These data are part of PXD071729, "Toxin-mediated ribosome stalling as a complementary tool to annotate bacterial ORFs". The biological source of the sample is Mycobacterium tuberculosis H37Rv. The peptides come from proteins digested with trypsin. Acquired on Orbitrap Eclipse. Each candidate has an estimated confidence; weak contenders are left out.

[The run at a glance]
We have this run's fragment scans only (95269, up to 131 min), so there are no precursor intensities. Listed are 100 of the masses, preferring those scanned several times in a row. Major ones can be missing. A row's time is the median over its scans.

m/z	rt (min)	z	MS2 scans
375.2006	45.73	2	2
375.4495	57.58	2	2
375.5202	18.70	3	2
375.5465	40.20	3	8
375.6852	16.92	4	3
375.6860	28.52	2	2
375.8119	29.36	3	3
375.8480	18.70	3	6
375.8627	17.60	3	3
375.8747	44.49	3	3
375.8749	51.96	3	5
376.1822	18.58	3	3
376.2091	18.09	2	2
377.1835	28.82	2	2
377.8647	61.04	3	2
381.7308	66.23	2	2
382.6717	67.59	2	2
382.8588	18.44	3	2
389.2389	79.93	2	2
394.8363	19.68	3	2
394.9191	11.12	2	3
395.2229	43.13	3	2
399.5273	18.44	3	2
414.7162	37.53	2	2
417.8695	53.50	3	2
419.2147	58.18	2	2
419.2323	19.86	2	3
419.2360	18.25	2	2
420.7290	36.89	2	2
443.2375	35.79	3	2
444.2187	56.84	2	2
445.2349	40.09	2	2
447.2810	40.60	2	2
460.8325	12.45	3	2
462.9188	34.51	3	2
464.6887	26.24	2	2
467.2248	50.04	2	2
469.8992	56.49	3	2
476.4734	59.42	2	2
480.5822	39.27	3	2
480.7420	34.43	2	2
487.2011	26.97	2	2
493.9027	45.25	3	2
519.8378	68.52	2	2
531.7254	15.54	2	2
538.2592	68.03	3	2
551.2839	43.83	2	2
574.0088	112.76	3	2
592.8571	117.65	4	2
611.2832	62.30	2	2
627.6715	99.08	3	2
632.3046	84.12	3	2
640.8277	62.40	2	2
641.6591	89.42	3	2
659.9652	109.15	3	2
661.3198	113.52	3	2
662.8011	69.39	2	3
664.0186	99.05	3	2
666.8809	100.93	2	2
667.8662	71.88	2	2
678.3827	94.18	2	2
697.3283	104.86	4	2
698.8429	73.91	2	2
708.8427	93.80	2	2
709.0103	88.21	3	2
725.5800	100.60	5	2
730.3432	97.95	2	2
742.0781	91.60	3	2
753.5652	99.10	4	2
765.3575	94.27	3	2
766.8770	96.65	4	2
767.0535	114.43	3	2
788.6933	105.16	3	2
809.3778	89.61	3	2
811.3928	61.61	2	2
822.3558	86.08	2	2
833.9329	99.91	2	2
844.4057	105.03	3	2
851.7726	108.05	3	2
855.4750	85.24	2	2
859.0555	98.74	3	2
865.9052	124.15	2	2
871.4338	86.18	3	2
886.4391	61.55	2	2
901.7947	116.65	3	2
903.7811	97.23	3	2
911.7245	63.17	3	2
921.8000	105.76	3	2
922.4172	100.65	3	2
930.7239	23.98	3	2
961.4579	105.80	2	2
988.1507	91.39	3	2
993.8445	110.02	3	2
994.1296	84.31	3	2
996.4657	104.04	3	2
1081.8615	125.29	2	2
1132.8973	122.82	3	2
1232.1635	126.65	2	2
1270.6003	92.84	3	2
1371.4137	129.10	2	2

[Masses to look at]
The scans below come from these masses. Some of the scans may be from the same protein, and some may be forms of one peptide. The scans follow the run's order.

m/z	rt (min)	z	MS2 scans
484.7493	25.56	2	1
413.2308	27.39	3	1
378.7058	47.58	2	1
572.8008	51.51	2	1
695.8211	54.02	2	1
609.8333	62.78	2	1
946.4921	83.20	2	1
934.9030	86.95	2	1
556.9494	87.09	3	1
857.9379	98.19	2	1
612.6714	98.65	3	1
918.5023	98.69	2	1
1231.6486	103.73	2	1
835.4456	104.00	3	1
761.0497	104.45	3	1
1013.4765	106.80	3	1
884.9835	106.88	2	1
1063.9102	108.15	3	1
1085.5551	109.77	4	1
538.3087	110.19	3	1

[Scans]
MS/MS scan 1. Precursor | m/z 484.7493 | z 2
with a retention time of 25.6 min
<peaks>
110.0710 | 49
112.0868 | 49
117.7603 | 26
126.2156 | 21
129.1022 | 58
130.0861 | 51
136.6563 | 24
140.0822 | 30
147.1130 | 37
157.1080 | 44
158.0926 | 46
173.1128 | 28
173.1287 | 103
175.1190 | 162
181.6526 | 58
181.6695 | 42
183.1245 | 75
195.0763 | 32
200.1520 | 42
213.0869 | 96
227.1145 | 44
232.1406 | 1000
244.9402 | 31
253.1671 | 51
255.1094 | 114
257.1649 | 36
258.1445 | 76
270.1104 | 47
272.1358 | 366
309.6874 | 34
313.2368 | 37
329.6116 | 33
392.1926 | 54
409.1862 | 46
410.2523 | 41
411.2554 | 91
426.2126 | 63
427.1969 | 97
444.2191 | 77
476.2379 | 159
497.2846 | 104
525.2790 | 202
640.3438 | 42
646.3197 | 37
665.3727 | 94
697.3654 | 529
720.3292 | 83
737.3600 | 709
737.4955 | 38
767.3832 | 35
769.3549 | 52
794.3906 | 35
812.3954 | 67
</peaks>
Peak identities: 175.1190 = y1; 232.1406 = y2; 444.2191 = y4; 697.3654 = y7; 812.3954 = y8; 272.1358 = b2; 426.2126 = b4; 525.2790 = b5; 737.3600 = b7; 794.3906 = b8; 157.1080 = y1-H2O; 158.0926 = y1-NH3; 427.1969 = y4-NH3; 255.1094 = b2-NH3; 409.1862 = b4-NH3; 720.3292 = b7-NH3; 497.2846 = a5; 476.2379 = p-NH3^2; 213.0869 = internal DP; 270.1104 = internal DPG; 112.0868 = Imm-R-NH3
Candidates, best first:
* RDPGVPDGR: firm

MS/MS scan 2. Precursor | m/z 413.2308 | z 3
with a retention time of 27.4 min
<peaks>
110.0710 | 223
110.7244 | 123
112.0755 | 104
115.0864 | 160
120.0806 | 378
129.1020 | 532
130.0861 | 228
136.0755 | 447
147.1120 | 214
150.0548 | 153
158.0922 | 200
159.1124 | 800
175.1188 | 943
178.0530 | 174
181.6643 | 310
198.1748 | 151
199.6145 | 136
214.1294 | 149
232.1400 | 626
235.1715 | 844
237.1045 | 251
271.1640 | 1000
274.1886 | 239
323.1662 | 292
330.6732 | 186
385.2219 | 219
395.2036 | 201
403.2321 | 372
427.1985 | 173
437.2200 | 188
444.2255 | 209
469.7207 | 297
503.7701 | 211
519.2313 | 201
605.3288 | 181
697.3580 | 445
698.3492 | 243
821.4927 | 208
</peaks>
Compared with scan 1, this peptide measures about 269.19 Da heavier. The peaks in common include scan 1's y1, y2, y4 and y7.
Peak identities: 175.1188 = y1; 232.1400 = y2; 444.2255 = y4; 697.3580 = y7; 271.1640 = b4^2; 503.7701 = b9^2; 158.0922 = y1-NH3; 214.1294 = y2-H2O; 427.1985 = y4-NH3
Candidates, best first:
* IRRDPGVPDGR: fair

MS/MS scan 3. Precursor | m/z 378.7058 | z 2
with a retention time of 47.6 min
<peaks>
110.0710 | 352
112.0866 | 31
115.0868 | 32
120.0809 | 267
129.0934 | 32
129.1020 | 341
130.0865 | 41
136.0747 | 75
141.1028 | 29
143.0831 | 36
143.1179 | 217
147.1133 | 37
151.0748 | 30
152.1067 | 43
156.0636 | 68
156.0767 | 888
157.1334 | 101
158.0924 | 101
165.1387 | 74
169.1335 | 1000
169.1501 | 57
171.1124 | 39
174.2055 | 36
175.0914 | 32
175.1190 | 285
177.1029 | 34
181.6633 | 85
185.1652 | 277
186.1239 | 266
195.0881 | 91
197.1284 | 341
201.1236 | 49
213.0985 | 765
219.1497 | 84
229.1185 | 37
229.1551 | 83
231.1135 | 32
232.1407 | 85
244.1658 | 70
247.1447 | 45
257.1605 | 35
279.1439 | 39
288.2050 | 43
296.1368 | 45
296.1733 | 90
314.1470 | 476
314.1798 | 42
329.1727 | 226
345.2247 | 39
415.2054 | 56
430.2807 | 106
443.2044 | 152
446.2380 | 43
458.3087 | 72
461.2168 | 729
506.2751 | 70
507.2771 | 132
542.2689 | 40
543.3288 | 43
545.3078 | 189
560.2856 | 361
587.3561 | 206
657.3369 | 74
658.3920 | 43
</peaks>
Peak identities: 156.0767 = y1; 213.0985 = y2; 314.1470 = y3; 461.2168 = y4; 231.1135 = y4^2; 560.2856 = y5; 657.3369 = y6; 329.1727 = y6^2; 197.1284 = b2; 195.0881 = y2-H2O; 296.1368 = y3-H2O; 443.2044 = y4-H2O; 542.2689 = y5-H2O; 169.1335 = a2; 219.1497 = internal VF-CO; 247.1447 = internal VF; 110.0710 = Imm-H; 120.0809 = Imm-F
Candidates, best first:
* VPVFTGH: firm

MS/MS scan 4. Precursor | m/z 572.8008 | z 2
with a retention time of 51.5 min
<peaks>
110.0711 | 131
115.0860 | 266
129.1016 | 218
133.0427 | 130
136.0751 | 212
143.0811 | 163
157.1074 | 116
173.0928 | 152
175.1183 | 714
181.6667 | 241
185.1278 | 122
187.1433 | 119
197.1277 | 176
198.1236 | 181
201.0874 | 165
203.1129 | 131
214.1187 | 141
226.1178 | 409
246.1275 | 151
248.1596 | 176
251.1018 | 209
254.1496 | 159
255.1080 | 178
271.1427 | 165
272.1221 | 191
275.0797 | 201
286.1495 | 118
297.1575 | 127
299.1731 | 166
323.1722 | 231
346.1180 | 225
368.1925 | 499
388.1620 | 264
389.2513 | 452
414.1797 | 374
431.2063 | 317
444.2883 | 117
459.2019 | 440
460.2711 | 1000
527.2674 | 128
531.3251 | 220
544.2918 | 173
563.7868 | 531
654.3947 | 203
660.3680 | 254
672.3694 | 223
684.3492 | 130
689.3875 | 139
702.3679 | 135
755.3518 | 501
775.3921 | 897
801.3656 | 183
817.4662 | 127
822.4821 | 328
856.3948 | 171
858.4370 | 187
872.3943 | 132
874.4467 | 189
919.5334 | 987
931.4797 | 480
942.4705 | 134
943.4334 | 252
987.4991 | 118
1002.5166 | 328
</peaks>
Peak identities: 175.1183 = y1; 444.2883 = y4; 531.3251 = y5; 660.3680 = y6; 775.3921 = y7; 874.4467 = y8; 931.4797 = y9; 1002.5166 = y10; 143.0811 = b2; 214.1187 = b3; 271.1427 = b4; 157.1074 = y1-H2O; 115.0860 = a2; 563.7868 = p-H2O^2; 272.1221 = internal GVD; 299.1731 = internal AAGV
Candidates, best first:
* AAAGVDESLVGR: firm

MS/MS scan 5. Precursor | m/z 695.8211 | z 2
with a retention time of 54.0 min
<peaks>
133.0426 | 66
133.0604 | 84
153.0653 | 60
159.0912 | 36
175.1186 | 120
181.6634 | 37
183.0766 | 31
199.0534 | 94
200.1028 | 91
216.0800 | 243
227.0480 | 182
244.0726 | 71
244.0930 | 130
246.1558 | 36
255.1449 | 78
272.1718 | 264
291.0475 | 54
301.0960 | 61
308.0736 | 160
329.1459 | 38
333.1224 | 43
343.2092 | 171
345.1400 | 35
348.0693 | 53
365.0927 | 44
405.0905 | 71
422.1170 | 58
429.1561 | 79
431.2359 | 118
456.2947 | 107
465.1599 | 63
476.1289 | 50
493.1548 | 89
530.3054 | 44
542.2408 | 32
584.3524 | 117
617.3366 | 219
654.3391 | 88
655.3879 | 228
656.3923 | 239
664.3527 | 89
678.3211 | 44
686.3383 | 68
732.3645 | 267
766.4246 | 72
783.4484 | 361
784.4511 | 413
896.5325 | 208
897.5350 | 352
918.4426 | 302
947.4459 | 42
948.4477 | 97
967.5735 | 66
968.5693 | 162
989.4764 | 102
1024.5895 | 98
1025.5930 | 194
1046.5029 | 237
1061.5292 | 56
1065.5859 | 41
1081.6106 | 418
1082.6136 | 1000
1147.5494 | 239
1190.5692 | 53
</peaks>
Peak identities: 175.1186 = y1; 246.1558 = y2; 431.2359 = y4; 530.3054 = y5; 617.3366 = y6; 732.3645 = y7; 918.4426 = y8; 989.4764 = y9; 1046.5029 = y10; 1147.5494 = y11; 244.0930 = b2; 345.1400 = b3; 159.0912 = Imm-W
Candidates, best first:
* DQTGAWDSVGQAR: firm
Likely interfering peptide: C[Carbamidomethyl]M[Oxidation]GGAIQAQLAPR/2 at m/z 694.84, with 272.1718 = y2; 308.0736 = b2; 343.2092 = y3; 365.0927 = b3; 422.1170 = b4; 456.2947 = y4; 493.1548 = b5; 584.3524 = y5; 655.3879 = y6; 783.4484 = y7; 896.5325 = y8; 967.5735 = y9; 1024.5895 = y10; 1081.6106 = y11

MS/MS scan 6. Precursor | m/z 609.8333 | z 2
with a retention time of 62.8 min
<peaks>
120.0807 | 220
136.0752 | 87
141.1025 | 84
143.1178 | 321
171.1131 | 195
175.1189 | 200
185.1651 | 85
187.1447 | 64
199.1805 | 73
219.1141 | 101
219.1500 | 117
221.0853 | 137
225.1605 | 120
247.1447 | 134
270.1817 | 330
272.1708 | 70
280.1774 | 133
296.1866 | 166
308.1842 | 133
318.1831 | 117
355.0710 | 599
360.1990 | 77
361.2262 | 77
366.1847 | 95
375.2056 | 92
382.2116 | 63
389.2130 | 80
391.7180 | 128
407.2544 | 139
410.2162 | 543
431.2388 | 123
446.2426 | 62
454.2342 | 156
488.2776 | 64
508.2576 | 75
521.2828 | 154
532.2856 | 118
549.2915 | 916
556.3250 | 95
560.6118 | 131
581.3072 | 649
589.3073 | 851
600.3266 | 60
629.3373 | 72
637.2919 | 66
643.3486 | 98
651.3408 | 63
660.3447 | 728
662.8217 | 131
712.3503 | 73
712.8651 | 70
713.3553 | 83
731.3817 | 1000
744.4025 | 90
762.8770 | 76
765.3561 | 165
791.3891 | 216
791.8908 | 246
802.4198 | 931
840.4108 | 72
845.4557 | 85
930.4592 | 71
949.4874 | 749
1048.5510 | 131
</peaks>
Peak identities: 175.1189 = y1; 360.1990 = y3; 431.2388 = y4; 532.2856 = y5; 589.3073 = y6; 660.3447 = y7; 731.3817 = y8; 802.4198 = y9; 949.4874 = y10; 1048.5510 = y11; 171.1131 = b2; 270.1817 = b3; 143.1178 = a2; 219.1141 = internal FA; 219.1500 = internal VF-CO; 247.1447 = internal VF; 318.1831 = internal VFA; 120.0807 = Imm-F
Candidates, best first:
* GIVFAAAGTAGQR: firm

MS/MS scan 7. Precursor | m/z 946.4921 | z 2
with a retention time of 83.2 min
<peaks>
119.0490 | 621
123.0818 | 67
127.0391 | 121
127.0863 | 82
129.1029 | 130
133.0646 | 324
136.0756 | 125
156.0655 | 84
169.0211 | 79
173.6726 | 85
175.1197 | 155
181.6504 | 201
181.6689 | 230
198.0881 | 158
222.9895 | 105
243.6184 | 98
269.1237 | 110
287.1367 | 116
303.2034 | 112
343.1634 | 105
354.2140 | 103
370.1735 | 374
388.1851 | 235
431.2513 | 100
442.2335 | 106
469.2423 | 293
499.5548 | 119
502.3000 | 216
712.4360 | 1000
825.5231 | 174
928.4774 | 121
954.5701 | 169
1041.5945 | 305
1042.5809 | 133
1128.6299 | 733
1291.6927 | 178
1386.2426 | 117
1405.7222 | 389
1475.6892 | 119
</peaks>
Peak identities: 303.2034 = y3; 502.3000 = y5; 712.4360 = y7; 825.5231 = y8; 954.5701 = y9; 1041.5945 = y10; 1128.6299 = y11; 1291.6927 = y12; 1405.7222 = y13; 287.1367 = b3; 388.1851 = b4; 129.1029 = y1-H2O; 269.1237 = b3-H2O; 370.1735 = b4-H2O; 469.2423 = b5-H2O; 136.0756 = Imm-Y
Candidates, best first:
* ATNTVNYSSELPLAQGVK: firm

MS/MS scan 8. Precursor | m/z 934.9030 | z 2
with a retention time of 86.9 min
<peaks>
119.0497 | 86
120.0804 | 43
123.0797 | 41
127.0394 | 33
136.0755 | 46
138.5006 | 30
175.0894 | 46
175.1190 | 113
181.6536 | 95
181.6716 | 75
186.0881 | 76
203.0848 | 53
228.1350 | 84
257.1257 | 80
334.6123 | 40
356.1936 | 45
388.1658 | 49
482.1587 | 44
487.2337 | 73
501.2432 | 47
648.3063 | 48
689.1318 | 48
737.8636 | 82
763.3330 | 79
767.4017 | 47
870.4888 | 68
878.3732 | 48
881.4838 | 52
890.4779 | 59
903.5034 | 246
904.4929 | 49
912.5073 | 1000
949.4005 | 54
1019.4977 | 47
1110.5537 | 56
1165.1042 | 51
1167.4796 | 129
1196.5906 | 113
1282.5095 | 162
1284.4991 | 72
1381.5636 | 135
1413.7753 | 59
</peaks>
Peak identities: 175.1190 = y1; 501.2432 = y4; 648.3063 = y5; 763.3330 = y6; 878.3732 = y7; 949.4005 = y8; 1167.4796 = y10; 1282.5095 = y11; 1381.5636 = y12; 203.0848 = b2; 388.1658 = b4; 487.2337 = b5; 175.0894 = a2; 257.1257 = internal AGQ; 356.1936 = internal AGQV; 120.0804 = Imm-F
Candidates, best first:
* MAGQVVDSMADDFNPDR as its M+1 isotope: firm

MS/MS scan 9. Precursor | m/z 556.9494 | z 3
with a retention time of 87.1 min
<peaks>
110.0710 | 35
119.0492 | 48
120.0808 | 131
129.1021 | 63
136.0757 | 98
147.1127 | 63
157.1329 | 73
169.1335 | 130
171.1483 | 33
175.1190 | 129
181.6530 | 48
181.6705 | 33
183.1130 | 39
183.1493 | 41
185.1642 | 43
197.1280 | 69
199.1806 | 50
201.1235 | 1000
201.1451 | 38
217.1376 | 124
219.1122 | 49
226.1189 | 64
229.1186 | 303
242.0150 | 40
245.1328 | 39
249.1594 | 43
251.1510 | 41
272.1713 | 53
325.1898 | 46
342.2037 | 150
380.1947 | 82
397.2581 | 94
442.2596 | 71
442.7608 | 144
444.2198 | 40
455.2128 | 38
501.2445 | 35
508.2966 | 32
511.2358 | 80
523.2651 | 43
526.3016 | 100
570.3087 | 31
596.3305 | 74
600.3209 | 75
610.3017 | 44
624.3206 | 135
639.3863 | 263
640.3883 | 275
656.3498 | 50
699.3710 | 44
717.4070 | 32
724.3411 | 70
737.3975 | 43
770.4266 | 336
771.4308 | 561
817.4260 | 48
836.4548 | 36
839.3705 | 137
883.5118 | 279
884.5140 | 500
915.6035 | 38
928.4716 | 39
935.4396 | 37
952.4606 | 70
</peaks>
Peak identities: 175.1190 = y1; 523.2651 = y4; 610.3017 = y5; 724.3411 = y6; 839.3705 = y7; 952.4606 = y8; 219.1122 = b2; 717.4070 = b8; 935.4396 = y8-NH3; 600.3209 = b7-H2O; 699.3710 = b8-H2O; 120.0808 = Imm-F
Candidates, best first:
* FAAAGVTVIDNSSAW[Trp->Kynurenin]R: tentative

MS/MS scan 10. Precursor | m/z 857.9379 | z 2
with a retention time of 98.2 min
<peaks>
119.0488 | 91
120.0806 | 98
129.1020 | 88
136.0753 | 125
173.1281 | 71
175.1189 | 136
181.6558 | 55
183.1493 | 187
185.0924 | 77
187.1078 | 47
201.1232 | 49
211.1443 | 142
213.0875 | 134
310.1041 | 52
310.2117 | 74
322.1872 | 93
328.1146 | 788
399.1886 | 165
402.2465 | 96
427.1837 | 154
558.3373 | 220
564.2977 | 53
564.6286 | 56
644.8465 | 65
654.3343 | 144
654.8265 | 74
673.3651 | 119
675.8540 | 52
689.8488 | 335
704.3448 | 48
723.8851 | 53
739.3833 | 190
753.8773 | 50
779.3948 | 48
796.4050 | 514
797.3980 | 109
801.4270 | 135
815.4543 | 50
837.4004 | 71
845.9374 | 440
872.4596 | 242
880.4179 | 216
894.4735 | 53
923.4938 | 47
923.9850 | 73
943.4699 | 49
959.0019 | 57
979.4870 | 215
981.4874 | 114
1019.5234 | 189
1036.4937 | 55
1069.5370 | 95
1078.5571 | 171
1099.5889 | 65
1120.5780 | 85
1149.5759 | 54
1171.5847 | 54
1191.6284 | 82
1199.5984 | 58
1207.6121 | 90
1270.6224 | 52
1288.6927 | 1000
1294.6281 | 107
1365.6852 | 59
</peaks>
Peak identities: 175.1189 = y1; 880.4179 = y7; 979.4870 = y8; 1078.5571 = y9; 1288.6927 = y11; 644.8465 = y11^2; 213.0875 = b2; 328.1146 = b3; 427.1837 = b4; 310.1041 = b3-H2O; 185.0924 = a2; 399.1886 = a4; 310.2117 = internal VPL; 120.0806 = Imm-F
Candidates, best first:
* DPDVPLVVSEVNFER: firm

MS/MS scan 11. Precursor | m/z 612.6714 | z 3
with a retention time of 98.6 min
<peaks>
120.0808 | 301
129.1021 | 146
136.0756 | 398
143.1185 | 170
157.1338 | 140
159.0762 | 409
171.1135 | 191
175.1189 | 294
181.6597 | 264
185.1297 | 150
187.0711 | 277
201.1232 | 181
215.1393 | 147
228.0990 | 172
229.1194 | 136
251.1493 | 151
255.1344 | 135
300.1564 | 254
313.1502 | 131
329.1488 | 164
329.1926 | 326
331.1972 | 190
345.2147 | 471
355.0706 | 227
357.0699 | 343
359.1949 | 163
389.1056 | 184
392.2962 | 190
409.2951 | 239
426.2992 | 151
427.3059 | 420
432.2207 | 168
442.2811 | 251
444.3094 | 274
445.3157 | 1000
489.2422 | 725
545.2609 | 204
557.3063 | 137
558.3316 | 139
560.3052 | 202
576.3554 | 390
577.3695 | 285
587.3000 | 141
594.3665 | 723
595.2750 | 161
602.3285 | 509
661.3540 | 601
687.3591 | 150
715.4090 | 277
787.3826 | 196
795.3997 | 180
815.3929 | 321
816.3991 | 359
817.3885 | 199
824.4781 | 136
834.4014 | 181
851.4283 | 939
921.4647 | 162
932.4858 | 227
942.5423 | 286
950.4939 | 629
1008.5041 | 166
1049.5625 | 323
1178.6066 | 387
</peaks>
Peak identities: 175.1189 = y1; 432.2207 = y4; 489.2422 = y5; 602.3285 = y6; 715.4090 = y7; 942.5423 = y10; 329.1488 = b4; 795.3997 = b10; 1008.5041 = b13
Candidates, best first:
* AAADVGAPAAVGGLLLGGAER: good
Likely interfering peptide: DAITSGIEVVWTNTPTK/3 at m/z 611.32, with 187.0711 = b2; 300.1564 = b3; 345.2147 = y3; 545.2609 = b6; 560.3052 = y5; 661.3540 = y6; 787.3826 = b8

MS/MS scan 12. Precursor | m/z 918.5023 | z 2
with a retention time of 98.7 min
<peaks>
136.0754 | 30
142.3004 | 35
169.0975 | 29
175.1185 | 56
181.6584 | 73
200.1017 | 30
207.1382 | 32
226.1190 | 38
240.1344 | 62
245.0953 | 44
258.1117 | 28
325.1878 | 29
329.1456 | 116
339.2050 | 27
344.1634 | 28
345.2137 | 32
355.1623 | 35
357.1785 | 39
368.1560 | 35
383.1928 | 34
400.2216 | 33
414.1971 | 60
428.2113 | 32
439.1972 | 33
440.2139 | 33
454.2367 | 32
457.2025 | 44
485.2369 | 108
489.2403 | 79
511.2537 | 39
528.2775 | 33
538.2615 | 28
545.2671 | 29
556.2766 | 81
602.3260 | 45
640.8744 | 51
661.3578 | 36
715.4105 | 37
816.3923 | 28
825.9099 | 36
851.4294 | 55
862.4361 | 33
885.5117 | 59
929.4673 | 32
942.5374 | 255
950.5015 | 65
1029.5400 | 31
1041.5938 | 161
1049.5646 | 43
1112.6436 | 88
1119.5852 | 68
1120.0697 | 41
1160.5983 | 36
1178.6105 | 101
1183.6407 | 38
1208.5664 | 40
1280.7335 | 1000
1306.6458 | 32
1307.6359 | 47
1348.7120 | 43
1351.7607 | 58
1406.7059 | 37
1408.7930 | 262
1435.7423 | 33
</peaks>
The same neutral mass as scan 11, in a different charge state and at about the same time. Recurring here: scan 11's b4, y1, y5, y6, y7 and y10.
Peak identities: 175.1185 = y1; 489.2403 = y5; 602.3260 = y6; 715.4105 = y7; 885.5117 = y9; 942.5374 = y10; 1041.5938 = y11; 1112.6436 = y12; 1280.7335 = y14; 640.8744 = y14^2; 1351.7607 = y15; 1408.7930 = y16; 329.1456 = b4; 428.2113 = b5; 485.2369 = b6; 556.2766 = b7; 538.2615 = b7-H2O; 400.2216 = a5; 528.2775 = a7; 169.0975 = internal AP; 226.1190 = internal GAP; 240.1344 = internal APA; 325.1878 = internal VGAP; 339.2050 = internal PAAV; 357.1785 = internal AADV
Candidates, best first:
* AAADVGAPAAVGGLLLGGAER: firm

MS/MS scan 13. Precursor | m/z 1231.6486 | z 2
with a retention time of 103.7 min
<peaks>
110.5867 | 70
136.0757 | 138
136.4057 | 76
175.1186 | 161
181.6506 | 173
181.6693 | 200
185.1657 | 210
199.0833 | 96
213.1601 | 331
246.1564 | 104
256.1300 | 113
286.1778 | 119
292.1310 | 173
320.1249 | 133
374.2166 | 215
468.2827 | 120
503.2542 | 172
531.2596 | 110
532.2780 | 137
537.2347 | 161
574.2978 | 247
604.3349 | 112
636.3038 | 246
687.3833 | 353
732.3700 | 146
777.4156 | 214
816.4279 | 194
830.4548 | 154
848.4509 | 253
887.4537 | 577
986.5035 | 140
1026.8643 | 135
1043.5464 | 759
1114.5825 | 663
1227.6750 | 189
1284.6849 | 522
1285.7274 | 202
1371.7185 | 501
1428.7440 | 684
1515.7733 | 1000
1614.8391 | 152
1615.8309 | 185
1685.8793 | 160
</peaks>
Peak identities: 175.1186 = y1; 246.1564 = y2; 374.2166 = y3; 503.2542 = y4; 574.2978 = y5; 687.3833 = y6; 816.4279 = y7; 887.4537 = y8; 1043.5464 = y10; 1114.5825 = y11; 1227.6750 = y12; 1284.6849 = y13; 1371.7185 = y14; 1428.7440 = y15; 1515.7733 = y16; 1614.8391 = y17; 1685.8793 = y18; 213.1601 = b2; 777.4156 = b7; 848.4509 = b8; 468.2827 = b5-H2O; 185.1657 = a2; 286.1778 = internal VVS; 292.1310 = internal YQ; 136.0757 = Imm-Y; 1615.8309 = y17 isotope
Candidates, best first:
* LVVSSYQAVSGSGLAGVAELAEQAR: firm

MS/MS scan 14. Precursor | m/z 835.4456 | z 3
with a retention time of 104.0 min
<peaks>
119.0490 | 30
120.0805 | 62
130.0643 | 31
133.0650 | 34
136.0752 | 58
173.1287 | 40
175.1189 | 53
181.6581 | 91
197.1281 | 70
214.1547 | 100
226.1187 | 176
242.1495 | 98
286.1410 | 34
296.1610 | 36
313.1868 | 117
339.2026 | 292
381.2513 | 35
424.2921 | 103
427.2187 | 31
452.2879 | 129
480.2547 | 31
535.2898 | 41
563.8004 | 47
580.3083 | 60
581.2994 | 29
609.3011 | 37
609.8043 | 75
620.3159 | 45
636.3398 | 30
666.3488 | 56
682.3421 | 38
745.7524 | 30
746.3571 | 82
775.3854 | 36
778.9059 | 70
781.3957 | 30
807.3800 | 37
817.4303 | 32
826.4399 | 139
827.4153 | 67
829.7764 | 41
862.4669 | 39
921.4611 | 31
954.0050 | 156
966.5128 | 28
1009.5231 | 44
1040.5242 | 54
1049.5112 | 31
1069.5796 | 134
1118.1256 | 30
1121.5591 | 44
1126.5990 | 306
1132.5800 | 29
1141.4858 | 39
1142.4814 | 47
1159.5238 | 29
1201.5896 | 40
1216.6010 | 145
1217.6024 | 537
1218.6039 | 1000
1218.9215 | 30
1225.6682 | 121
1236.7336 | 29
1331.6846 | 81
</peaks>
Peak identities: 175.1189 = y1; 480.2547 = y4; 609.3011 = y5; 746.3571 = y6; 1069.5796 = y9; 535.2898 = y9^2; 1126.5990 = y10; 563.8004 = y10^2; 1225.6682 = y11; 826.4399 = y15^2; 954.0050 = y18^2; 242.1495 = b2; 313.1868 = b3; 817.4303 = y15-H2O^2; 296.1610 = b3-NH3; 580.3083 = b6-H2O; 214.1547 = a2; 286.1410 = internal IGD; 381.2513 = internal GPLI; 427.2187 = internal PDTL; 136.0752 = Imm-Y
Candidates, best first:
* QLAIGDPSAPDTLVGPLIHEAAYR: good
Likely interfering peptide: LPQIPAELADAMATAR/2 at m/z 834.44, with 339.2026 = b3; 452.2879 = b4; 620.3159 = y6; 1216.6010 = y12

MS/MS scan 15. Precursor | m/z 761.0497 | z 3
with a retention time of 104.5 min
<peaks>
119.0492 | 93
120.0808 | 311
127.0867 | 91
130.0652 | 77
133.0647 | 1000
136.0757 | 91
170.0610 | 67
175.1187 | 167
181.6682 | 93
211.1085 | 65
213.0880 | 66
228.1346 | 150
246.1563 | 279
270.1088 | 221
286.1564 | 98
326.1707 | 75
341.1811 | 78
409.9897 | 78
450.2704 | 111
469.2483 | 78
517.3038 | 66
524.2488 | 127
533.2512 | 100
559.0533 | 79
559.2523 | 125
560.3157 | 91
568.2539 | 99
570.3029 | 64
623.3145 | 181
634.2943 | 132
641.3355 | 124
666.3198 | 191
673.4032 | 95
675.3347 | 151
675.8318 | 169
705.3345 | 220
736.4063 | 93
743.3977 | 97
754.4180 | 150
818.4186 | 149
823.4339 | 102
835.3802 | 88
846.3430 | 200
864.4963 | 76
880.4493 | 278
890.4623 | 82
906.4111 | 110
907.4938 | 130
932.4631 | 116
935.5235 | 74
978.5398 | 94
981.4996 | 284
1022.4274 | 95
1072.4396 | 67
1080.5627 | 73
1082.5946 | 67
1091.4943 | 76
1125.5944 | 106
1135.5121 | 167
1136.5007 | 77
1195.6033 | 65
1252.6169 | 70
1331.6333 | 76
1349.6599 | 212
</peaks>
Peak identities: 175.1187 = y1; 246.1563 = y2; 524.2488 = y4; 623.3145 = y5; 736.4063 = y6; 823.4339 = y7; 880.4493 = y8; 981.4996 = y9; 1080.5627 = y10; 1195.6033 = y11; 1252.6169 = y12; 1349.6599 = y13; 675.3347 = y13^2; 228.1346 = b2; 932.4631 = b8; 1331.6333 = y13-H2O; 211.1085 = b2-NH3; 270.1088 = internal PGD; 326.1707 = internal PDL; 120.0808 = Imm-F; 136.0757 = Imm-Y; 675.8318 = y13^2 isotope
Candidates, best first:
* VQFTPDLMPGDVTGSLVYDAR: good

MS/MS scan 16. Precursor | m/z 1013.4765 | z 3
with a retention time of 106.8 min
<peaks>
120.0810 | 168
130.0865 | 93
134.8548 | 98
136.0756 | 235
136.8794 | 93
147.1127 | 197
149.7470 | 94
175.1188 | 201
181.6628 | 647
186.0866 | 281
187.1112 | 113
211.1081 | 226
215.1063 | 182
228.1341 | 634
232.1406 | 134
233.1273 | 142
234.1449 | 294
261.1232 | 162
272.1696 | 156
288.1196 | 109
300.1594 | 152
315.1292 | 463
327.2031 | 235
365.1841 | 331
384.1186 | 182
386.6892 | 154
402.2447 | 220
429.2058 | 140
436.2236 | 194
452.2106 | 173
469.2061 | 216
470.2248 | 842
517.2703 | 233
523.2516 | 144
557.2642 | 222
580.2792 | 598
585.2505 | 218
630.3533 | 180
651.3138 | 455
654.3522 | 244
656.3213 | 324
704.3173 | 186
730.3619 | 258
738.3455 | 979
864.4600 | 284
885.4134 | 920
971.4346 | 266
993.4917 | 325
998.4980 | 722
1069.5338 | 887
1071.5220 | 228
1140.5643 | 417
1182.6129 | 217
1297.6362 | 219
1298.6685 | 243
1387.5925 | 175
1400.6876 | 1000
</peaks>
Peak identities: 147.1127 = y1; 234.1449 = y2; 365.1841 = y3; 436.2236 = y4; 523.2516 = y5; 580.2792 = y6; 651.3138 = y7; 738.3455 = y8; 885.4134 = y9; 998.4980 = y10; 1069.5338 = y11; 1182.6129 = y12; 1297.6362 = y13; 186.0866 = b2; 315.1292 = b3; 557.2642 = b5; 656.3213 = b6; 971.4346 = b9; 1387.5925 = b13; 130.0865 = y1-NH3; 288.1196 = internal TAD; 470.2248 = internal PSGLD; 120.0810 = Imm-F
Candidates, best first:
* GQEIEVEDAETADPSGLDIALFSAGSAMSK: firm

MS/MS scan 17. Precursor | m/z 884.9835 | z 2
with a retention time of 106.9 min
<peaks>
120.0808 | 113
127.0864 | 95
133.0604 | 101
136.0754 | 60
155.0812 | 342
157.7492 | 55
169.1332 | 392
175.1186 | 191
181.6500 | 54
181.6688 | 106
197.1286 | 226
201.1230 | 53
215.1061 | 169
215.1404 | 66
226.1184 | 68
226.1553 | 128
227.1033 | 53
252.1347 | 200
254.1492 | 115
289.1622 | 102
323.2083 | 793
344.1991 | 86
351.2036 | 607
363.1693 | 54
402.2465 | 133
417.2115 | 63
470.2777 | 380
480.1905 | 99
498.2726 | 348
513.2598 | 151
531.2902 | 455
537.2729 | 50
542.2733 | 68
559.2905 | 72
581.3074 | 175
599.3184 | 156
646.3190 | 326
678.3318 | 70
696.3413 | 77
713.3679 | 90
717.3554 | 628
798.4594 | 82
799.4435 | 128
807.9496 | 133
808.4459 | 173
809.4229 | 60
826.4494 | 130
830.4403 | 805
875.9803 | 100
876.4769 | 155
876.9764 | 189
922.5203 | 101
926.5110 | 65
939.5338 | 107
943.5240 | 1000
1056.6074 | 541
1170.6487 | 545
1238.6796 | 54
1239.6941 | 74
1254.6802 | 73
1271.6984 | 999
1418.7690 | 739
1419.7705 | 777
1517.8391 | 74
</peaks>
Peak identities: 175.1186 = y1; 289.1622 = y2; 402.2465 = y3; 531.2902 = y4; 646.3190 = y5; 717.3554 = y6; 830.4403 = y7; 943.5240 = y8; 1056.6074 = y9; 1170.6487 = y10; 1271.6984 = y11; 1418.7690 = y12; 1517.8391 = y13; 807.9496 = y14^2; 155.0812 = b2; 252.1347 = b3; 351.2036 = b4; 498.2726 = b5; 599.3184 = b6; 713.3679 = b7; 826.4494 = b8; 939.5338 = b9; 1238.6796 = b12; 1254.6802 = y11-NH3; 799.4435 = y14-NH3^2; 581.3074 = b6-H2O; 696.3413 = b7-NH3; 808.4459 = b8-H2O; 809.4229 = b8-NH3; 127.0864 = a2; 323.2083 = a4; 470.2777 = a5; 875.9803 = p-H2O^2; 876.4769 = p-NH3^2; 169.1332 = internal PV-CO; 197.1286 = internal PV; 254.1492 = internal GPV; 344.1991 = internal PVF; 363.1693 = internal FTN; 559.2905 = internal PVFTN; 120.0808 = Imm-F; 876.9764 = p-NH3^2 isotope; 1419.7705 = y12 isotope
Candidates, best first:
* PGPVFTNLLLADEINR: firm

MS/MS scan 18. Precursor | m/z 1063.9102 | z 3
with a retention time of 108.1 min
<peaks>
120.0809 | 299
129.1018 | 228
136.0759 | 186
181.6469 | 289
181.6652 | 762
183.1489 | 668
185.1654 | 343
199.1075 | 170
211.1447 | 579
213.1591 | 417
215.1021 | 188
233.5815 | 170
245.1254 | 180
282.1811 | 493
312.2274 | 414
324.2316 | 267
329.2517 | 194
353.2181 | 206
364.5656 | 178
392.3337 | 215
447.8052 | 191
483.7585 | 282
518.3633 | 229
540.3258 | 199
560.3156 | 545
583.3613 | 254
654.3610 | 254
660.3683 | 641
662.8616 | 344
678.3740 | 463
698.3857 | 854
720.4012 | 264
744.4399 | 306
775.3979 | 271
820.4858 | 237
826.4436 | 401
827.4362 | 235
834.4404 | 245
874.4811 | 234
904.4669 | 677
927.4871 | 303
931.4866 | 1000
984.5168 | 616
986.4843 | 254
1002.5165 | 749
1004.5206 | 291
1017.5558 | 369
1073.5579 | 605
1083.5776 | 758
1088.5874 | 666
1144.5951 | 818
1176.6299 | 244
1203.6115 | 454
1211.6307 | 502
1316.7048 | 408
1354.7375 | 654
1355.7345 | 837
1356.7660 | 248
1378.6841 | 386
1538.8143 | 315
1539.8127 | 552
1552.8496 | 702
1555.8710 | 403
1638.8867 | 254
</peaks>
Compared with scan 4, the neutral mass is about 2045.12 Da heavier. Recurring here: that scan's y6, y7, y9 and y10.
Peak identities: 660.3683 = y6; 775.3979 = y7; 931.4866 = y9; 1002.5165 = y10; 1073.5579 = y11; 1144.5951 = y12; 1354.7375 = y14; 1552.8496 = y16; 583.3613 = b5; 698.3857 = b6; 826.4436 = b8; 927.4871 = b9; 984.5168 = b10; 1083.5776 = b11; 1211.6307 = b12; 662.8616 = b13^2; 1538.8143 = b15; 483.7585 = b10-H2O^2; 654.3610 = b13-NH3^2; 282.1811 = internal PLA; 353.2181 = internal PLAA; 1355.7345 = y14 isotope; 1539.8127 = b15 isotope
Candidates, best first:
* ARELLDGATGVQLVDVPTPLAAAGVDESLVGR: firm
Likely interfering peptide: IVVLSGDQLDALC[Carbamidomethyl]ALGLQSR/2 at m/z 1064.58, with 213.1591 = b2; 312.2274 = b3; 560.3156 = y5; 744.4399 = y7; 904.4669 = y8; 1017.5558 = y9; 1088.5874 = y10; 1203.6115 = y11; 1316.7048 = y12

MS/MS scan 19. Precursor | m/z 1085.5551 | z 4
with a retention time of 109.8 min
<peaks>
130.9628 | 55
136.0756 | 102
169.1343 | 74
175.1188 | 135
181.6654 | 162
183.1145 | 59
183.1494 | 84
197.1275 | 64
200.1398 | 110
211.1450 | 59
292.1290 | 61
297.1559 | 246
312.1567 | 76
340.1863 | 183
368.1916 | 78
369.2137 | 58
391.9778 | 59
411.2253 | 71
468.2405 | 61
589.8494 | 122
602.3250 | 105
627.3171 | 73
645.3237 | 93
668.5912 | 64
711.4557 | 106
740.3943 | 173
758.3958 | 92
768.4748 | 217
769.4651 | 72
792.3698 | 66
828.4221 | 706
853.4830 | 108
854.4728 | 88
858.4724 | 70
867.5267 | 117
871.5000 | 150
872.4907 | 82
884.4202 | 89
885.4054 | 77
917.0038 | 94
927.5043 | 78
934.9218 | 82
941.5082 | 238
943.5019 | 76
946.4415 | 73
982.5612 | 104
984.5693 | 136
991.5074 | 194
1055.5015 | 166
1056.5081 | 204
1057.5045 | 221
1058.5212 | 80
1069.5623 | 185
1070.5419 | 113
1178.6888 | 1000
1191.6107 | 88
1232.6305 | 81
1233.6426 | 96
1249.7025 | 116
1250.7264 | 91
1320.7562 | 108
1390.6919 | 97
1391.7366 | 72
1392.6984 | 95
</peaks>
Peak identities: 175.1188 = y1; 602.3250 = y5; 828.4221 = y7; 941.5082 = y8; 1069.5623 = y9; 1232.6305 = y10; 1390.6919 = y12; 297.1559 = b3-H2O; 943.5019 = b18-NH3^2; 200.1398 = a2; 340.1863 = internal PIE; 411.2253 = internal LPEA; 136.0756 = Imm-Y; 1233.6426 = y10 isotope
Candidates, best first:
* QVSVEGEPKPLPNPFIVAATQNPIEYEGTYQLPEAQLDR as its M+1 isotope: tentative

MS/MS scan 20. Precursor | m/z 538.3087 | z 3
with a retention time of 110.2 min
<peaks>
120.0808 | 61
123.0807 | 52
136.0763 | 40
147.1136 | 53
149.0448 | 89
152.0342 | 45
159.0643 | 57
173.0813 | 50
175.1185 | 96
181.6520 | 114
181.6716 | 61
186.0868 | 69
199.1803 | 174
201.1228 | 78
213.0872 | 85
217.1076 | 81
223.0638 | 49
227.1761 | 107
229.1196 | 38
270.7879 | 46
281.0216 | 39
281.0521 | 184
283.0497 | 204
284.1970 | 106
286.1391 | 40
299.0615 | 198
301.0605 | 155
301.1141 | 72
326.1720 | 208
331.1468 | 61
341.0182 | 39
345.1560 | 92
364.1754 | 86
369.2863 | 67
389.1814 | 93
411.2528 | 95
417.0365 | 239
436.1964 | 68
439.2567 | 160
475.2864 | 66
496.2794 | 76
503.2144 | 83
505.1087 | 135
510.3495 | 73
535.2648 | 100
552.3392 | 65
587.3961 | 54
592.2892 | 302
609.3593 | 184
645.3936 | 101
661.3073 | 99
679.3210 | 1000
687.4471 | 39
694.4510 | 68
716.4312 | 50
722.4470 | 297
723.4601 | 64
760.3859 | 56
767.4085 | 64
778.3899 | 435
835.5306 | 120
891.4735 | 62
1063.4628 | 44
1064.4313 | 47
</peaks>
Peak identities: 175.1185 = y1; 535.2648 = y4; 592.2892 = y5; 679.3210 = y6; 778.3899 = y7; 891.4735 = y8; 227.1761 = b2; 284.1970 = b3; 609.3593 = b6; 722.4470 = b7; 835.5306 = b8; 661.3073 = y6-H2O; 760.3859 = y7-H2O; 199.1803 = a2; 694.4510 = a7; 201.1228 = internal DL-CO; 213.0872 = internal PD; 229.1196 = internal DL; 326.1720 = internal IPD; 439.2567 = internal IPDL
Candidates, best first:
* ILGIPDLLVSGTC[Carbamidomethyl]VR: firm

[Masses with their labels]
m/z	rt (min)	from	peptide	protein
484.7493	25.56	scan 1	RDPGVPDGR	asd
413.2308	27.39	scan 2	IRRDPGVPDGR (uncertain)	asd, if the peptide is right
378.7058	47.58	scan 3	VPVFTGH	asd
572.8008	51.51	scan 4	AAAGVDESLVGR	asd
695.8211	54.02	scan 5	DQTGAWDSVGQAR	SRPBCC family protein (O53408)
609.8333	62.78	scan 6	GIVFAAAGTAGQR	pcd
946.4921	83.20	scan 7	ATNTVNYSSELPLAQGVK	pcd
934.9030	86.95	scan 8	MAGQVVDSMADDFNPDR as its M+1 isotope	mku
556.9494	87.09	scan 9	FAAAGVTVIDNSSAW[Trp->Kynurenin]R (only a guess)	asd, if the peptide is right
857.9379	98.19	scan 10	DPDVPLVVSEVNFER	asd
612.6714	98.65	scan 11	AAADVGAPAAVGGLLLGGAER	pcd
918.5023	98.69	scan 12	AAADVGAPAAVGGLLLGGAER	pcd
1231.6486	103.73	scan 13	LVVSSYQAVSGSGLAGVAELAEQAR	asd
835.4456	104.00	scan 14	QLAIGDPSAPDTLVGPLIHEAAYR	pcd
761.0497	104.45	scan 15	VQFTPDLMPGDVTGSLVYDAR	moxR2
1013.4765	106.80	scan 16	GQEIEVEDAETADPSGLDIALFSAGSAMSK	asd
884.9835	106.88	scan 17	PGPVFTNLLLADEINR	moxR2
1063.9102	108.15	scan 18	ARELLDGATGVQLVDVPTPLAAAGVDESLVGR	asd
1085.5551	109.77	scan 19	QVSVEGEPKPLPNPFIVAATQNPIEYEGTYQLPEAQLDR as its M+1 isotope (uncertain)	moxR2, if the peptide is right
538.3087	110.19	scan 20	ILGIPDLLVSGTC[Carbamidomethyl]VR	asd

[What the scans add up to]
- Scans 1, 3, 4, 10, 13, 16, 18 and 20: 8 peptides of Aspartate-semialdehyde dehydrogenase (asd, P9WNX5). These scans cover residues 49-78, 101-115, 151-175, 235-256, 273-304 and 307-315 of its 345 residues. Scans 2 and 9 may belong here too.
- Scans 6, 7, 11, 12 and 14: 4 peptides of aldehyde dehydrogenase (NAD(+)) (pcd, L7N650). These scans cover residues 193-213, 273-285, 312-335 and 475-492 of its 494 residues.
- Scans 15 and 17: 2 peptides of Probable methanol dehydrogenase transcriptional regulatory protein MoxR2 (moxR2, I6YGX9). These scans cover residues 111-131 and 139-154 of its 358 residues. Scan 19 may belong here too.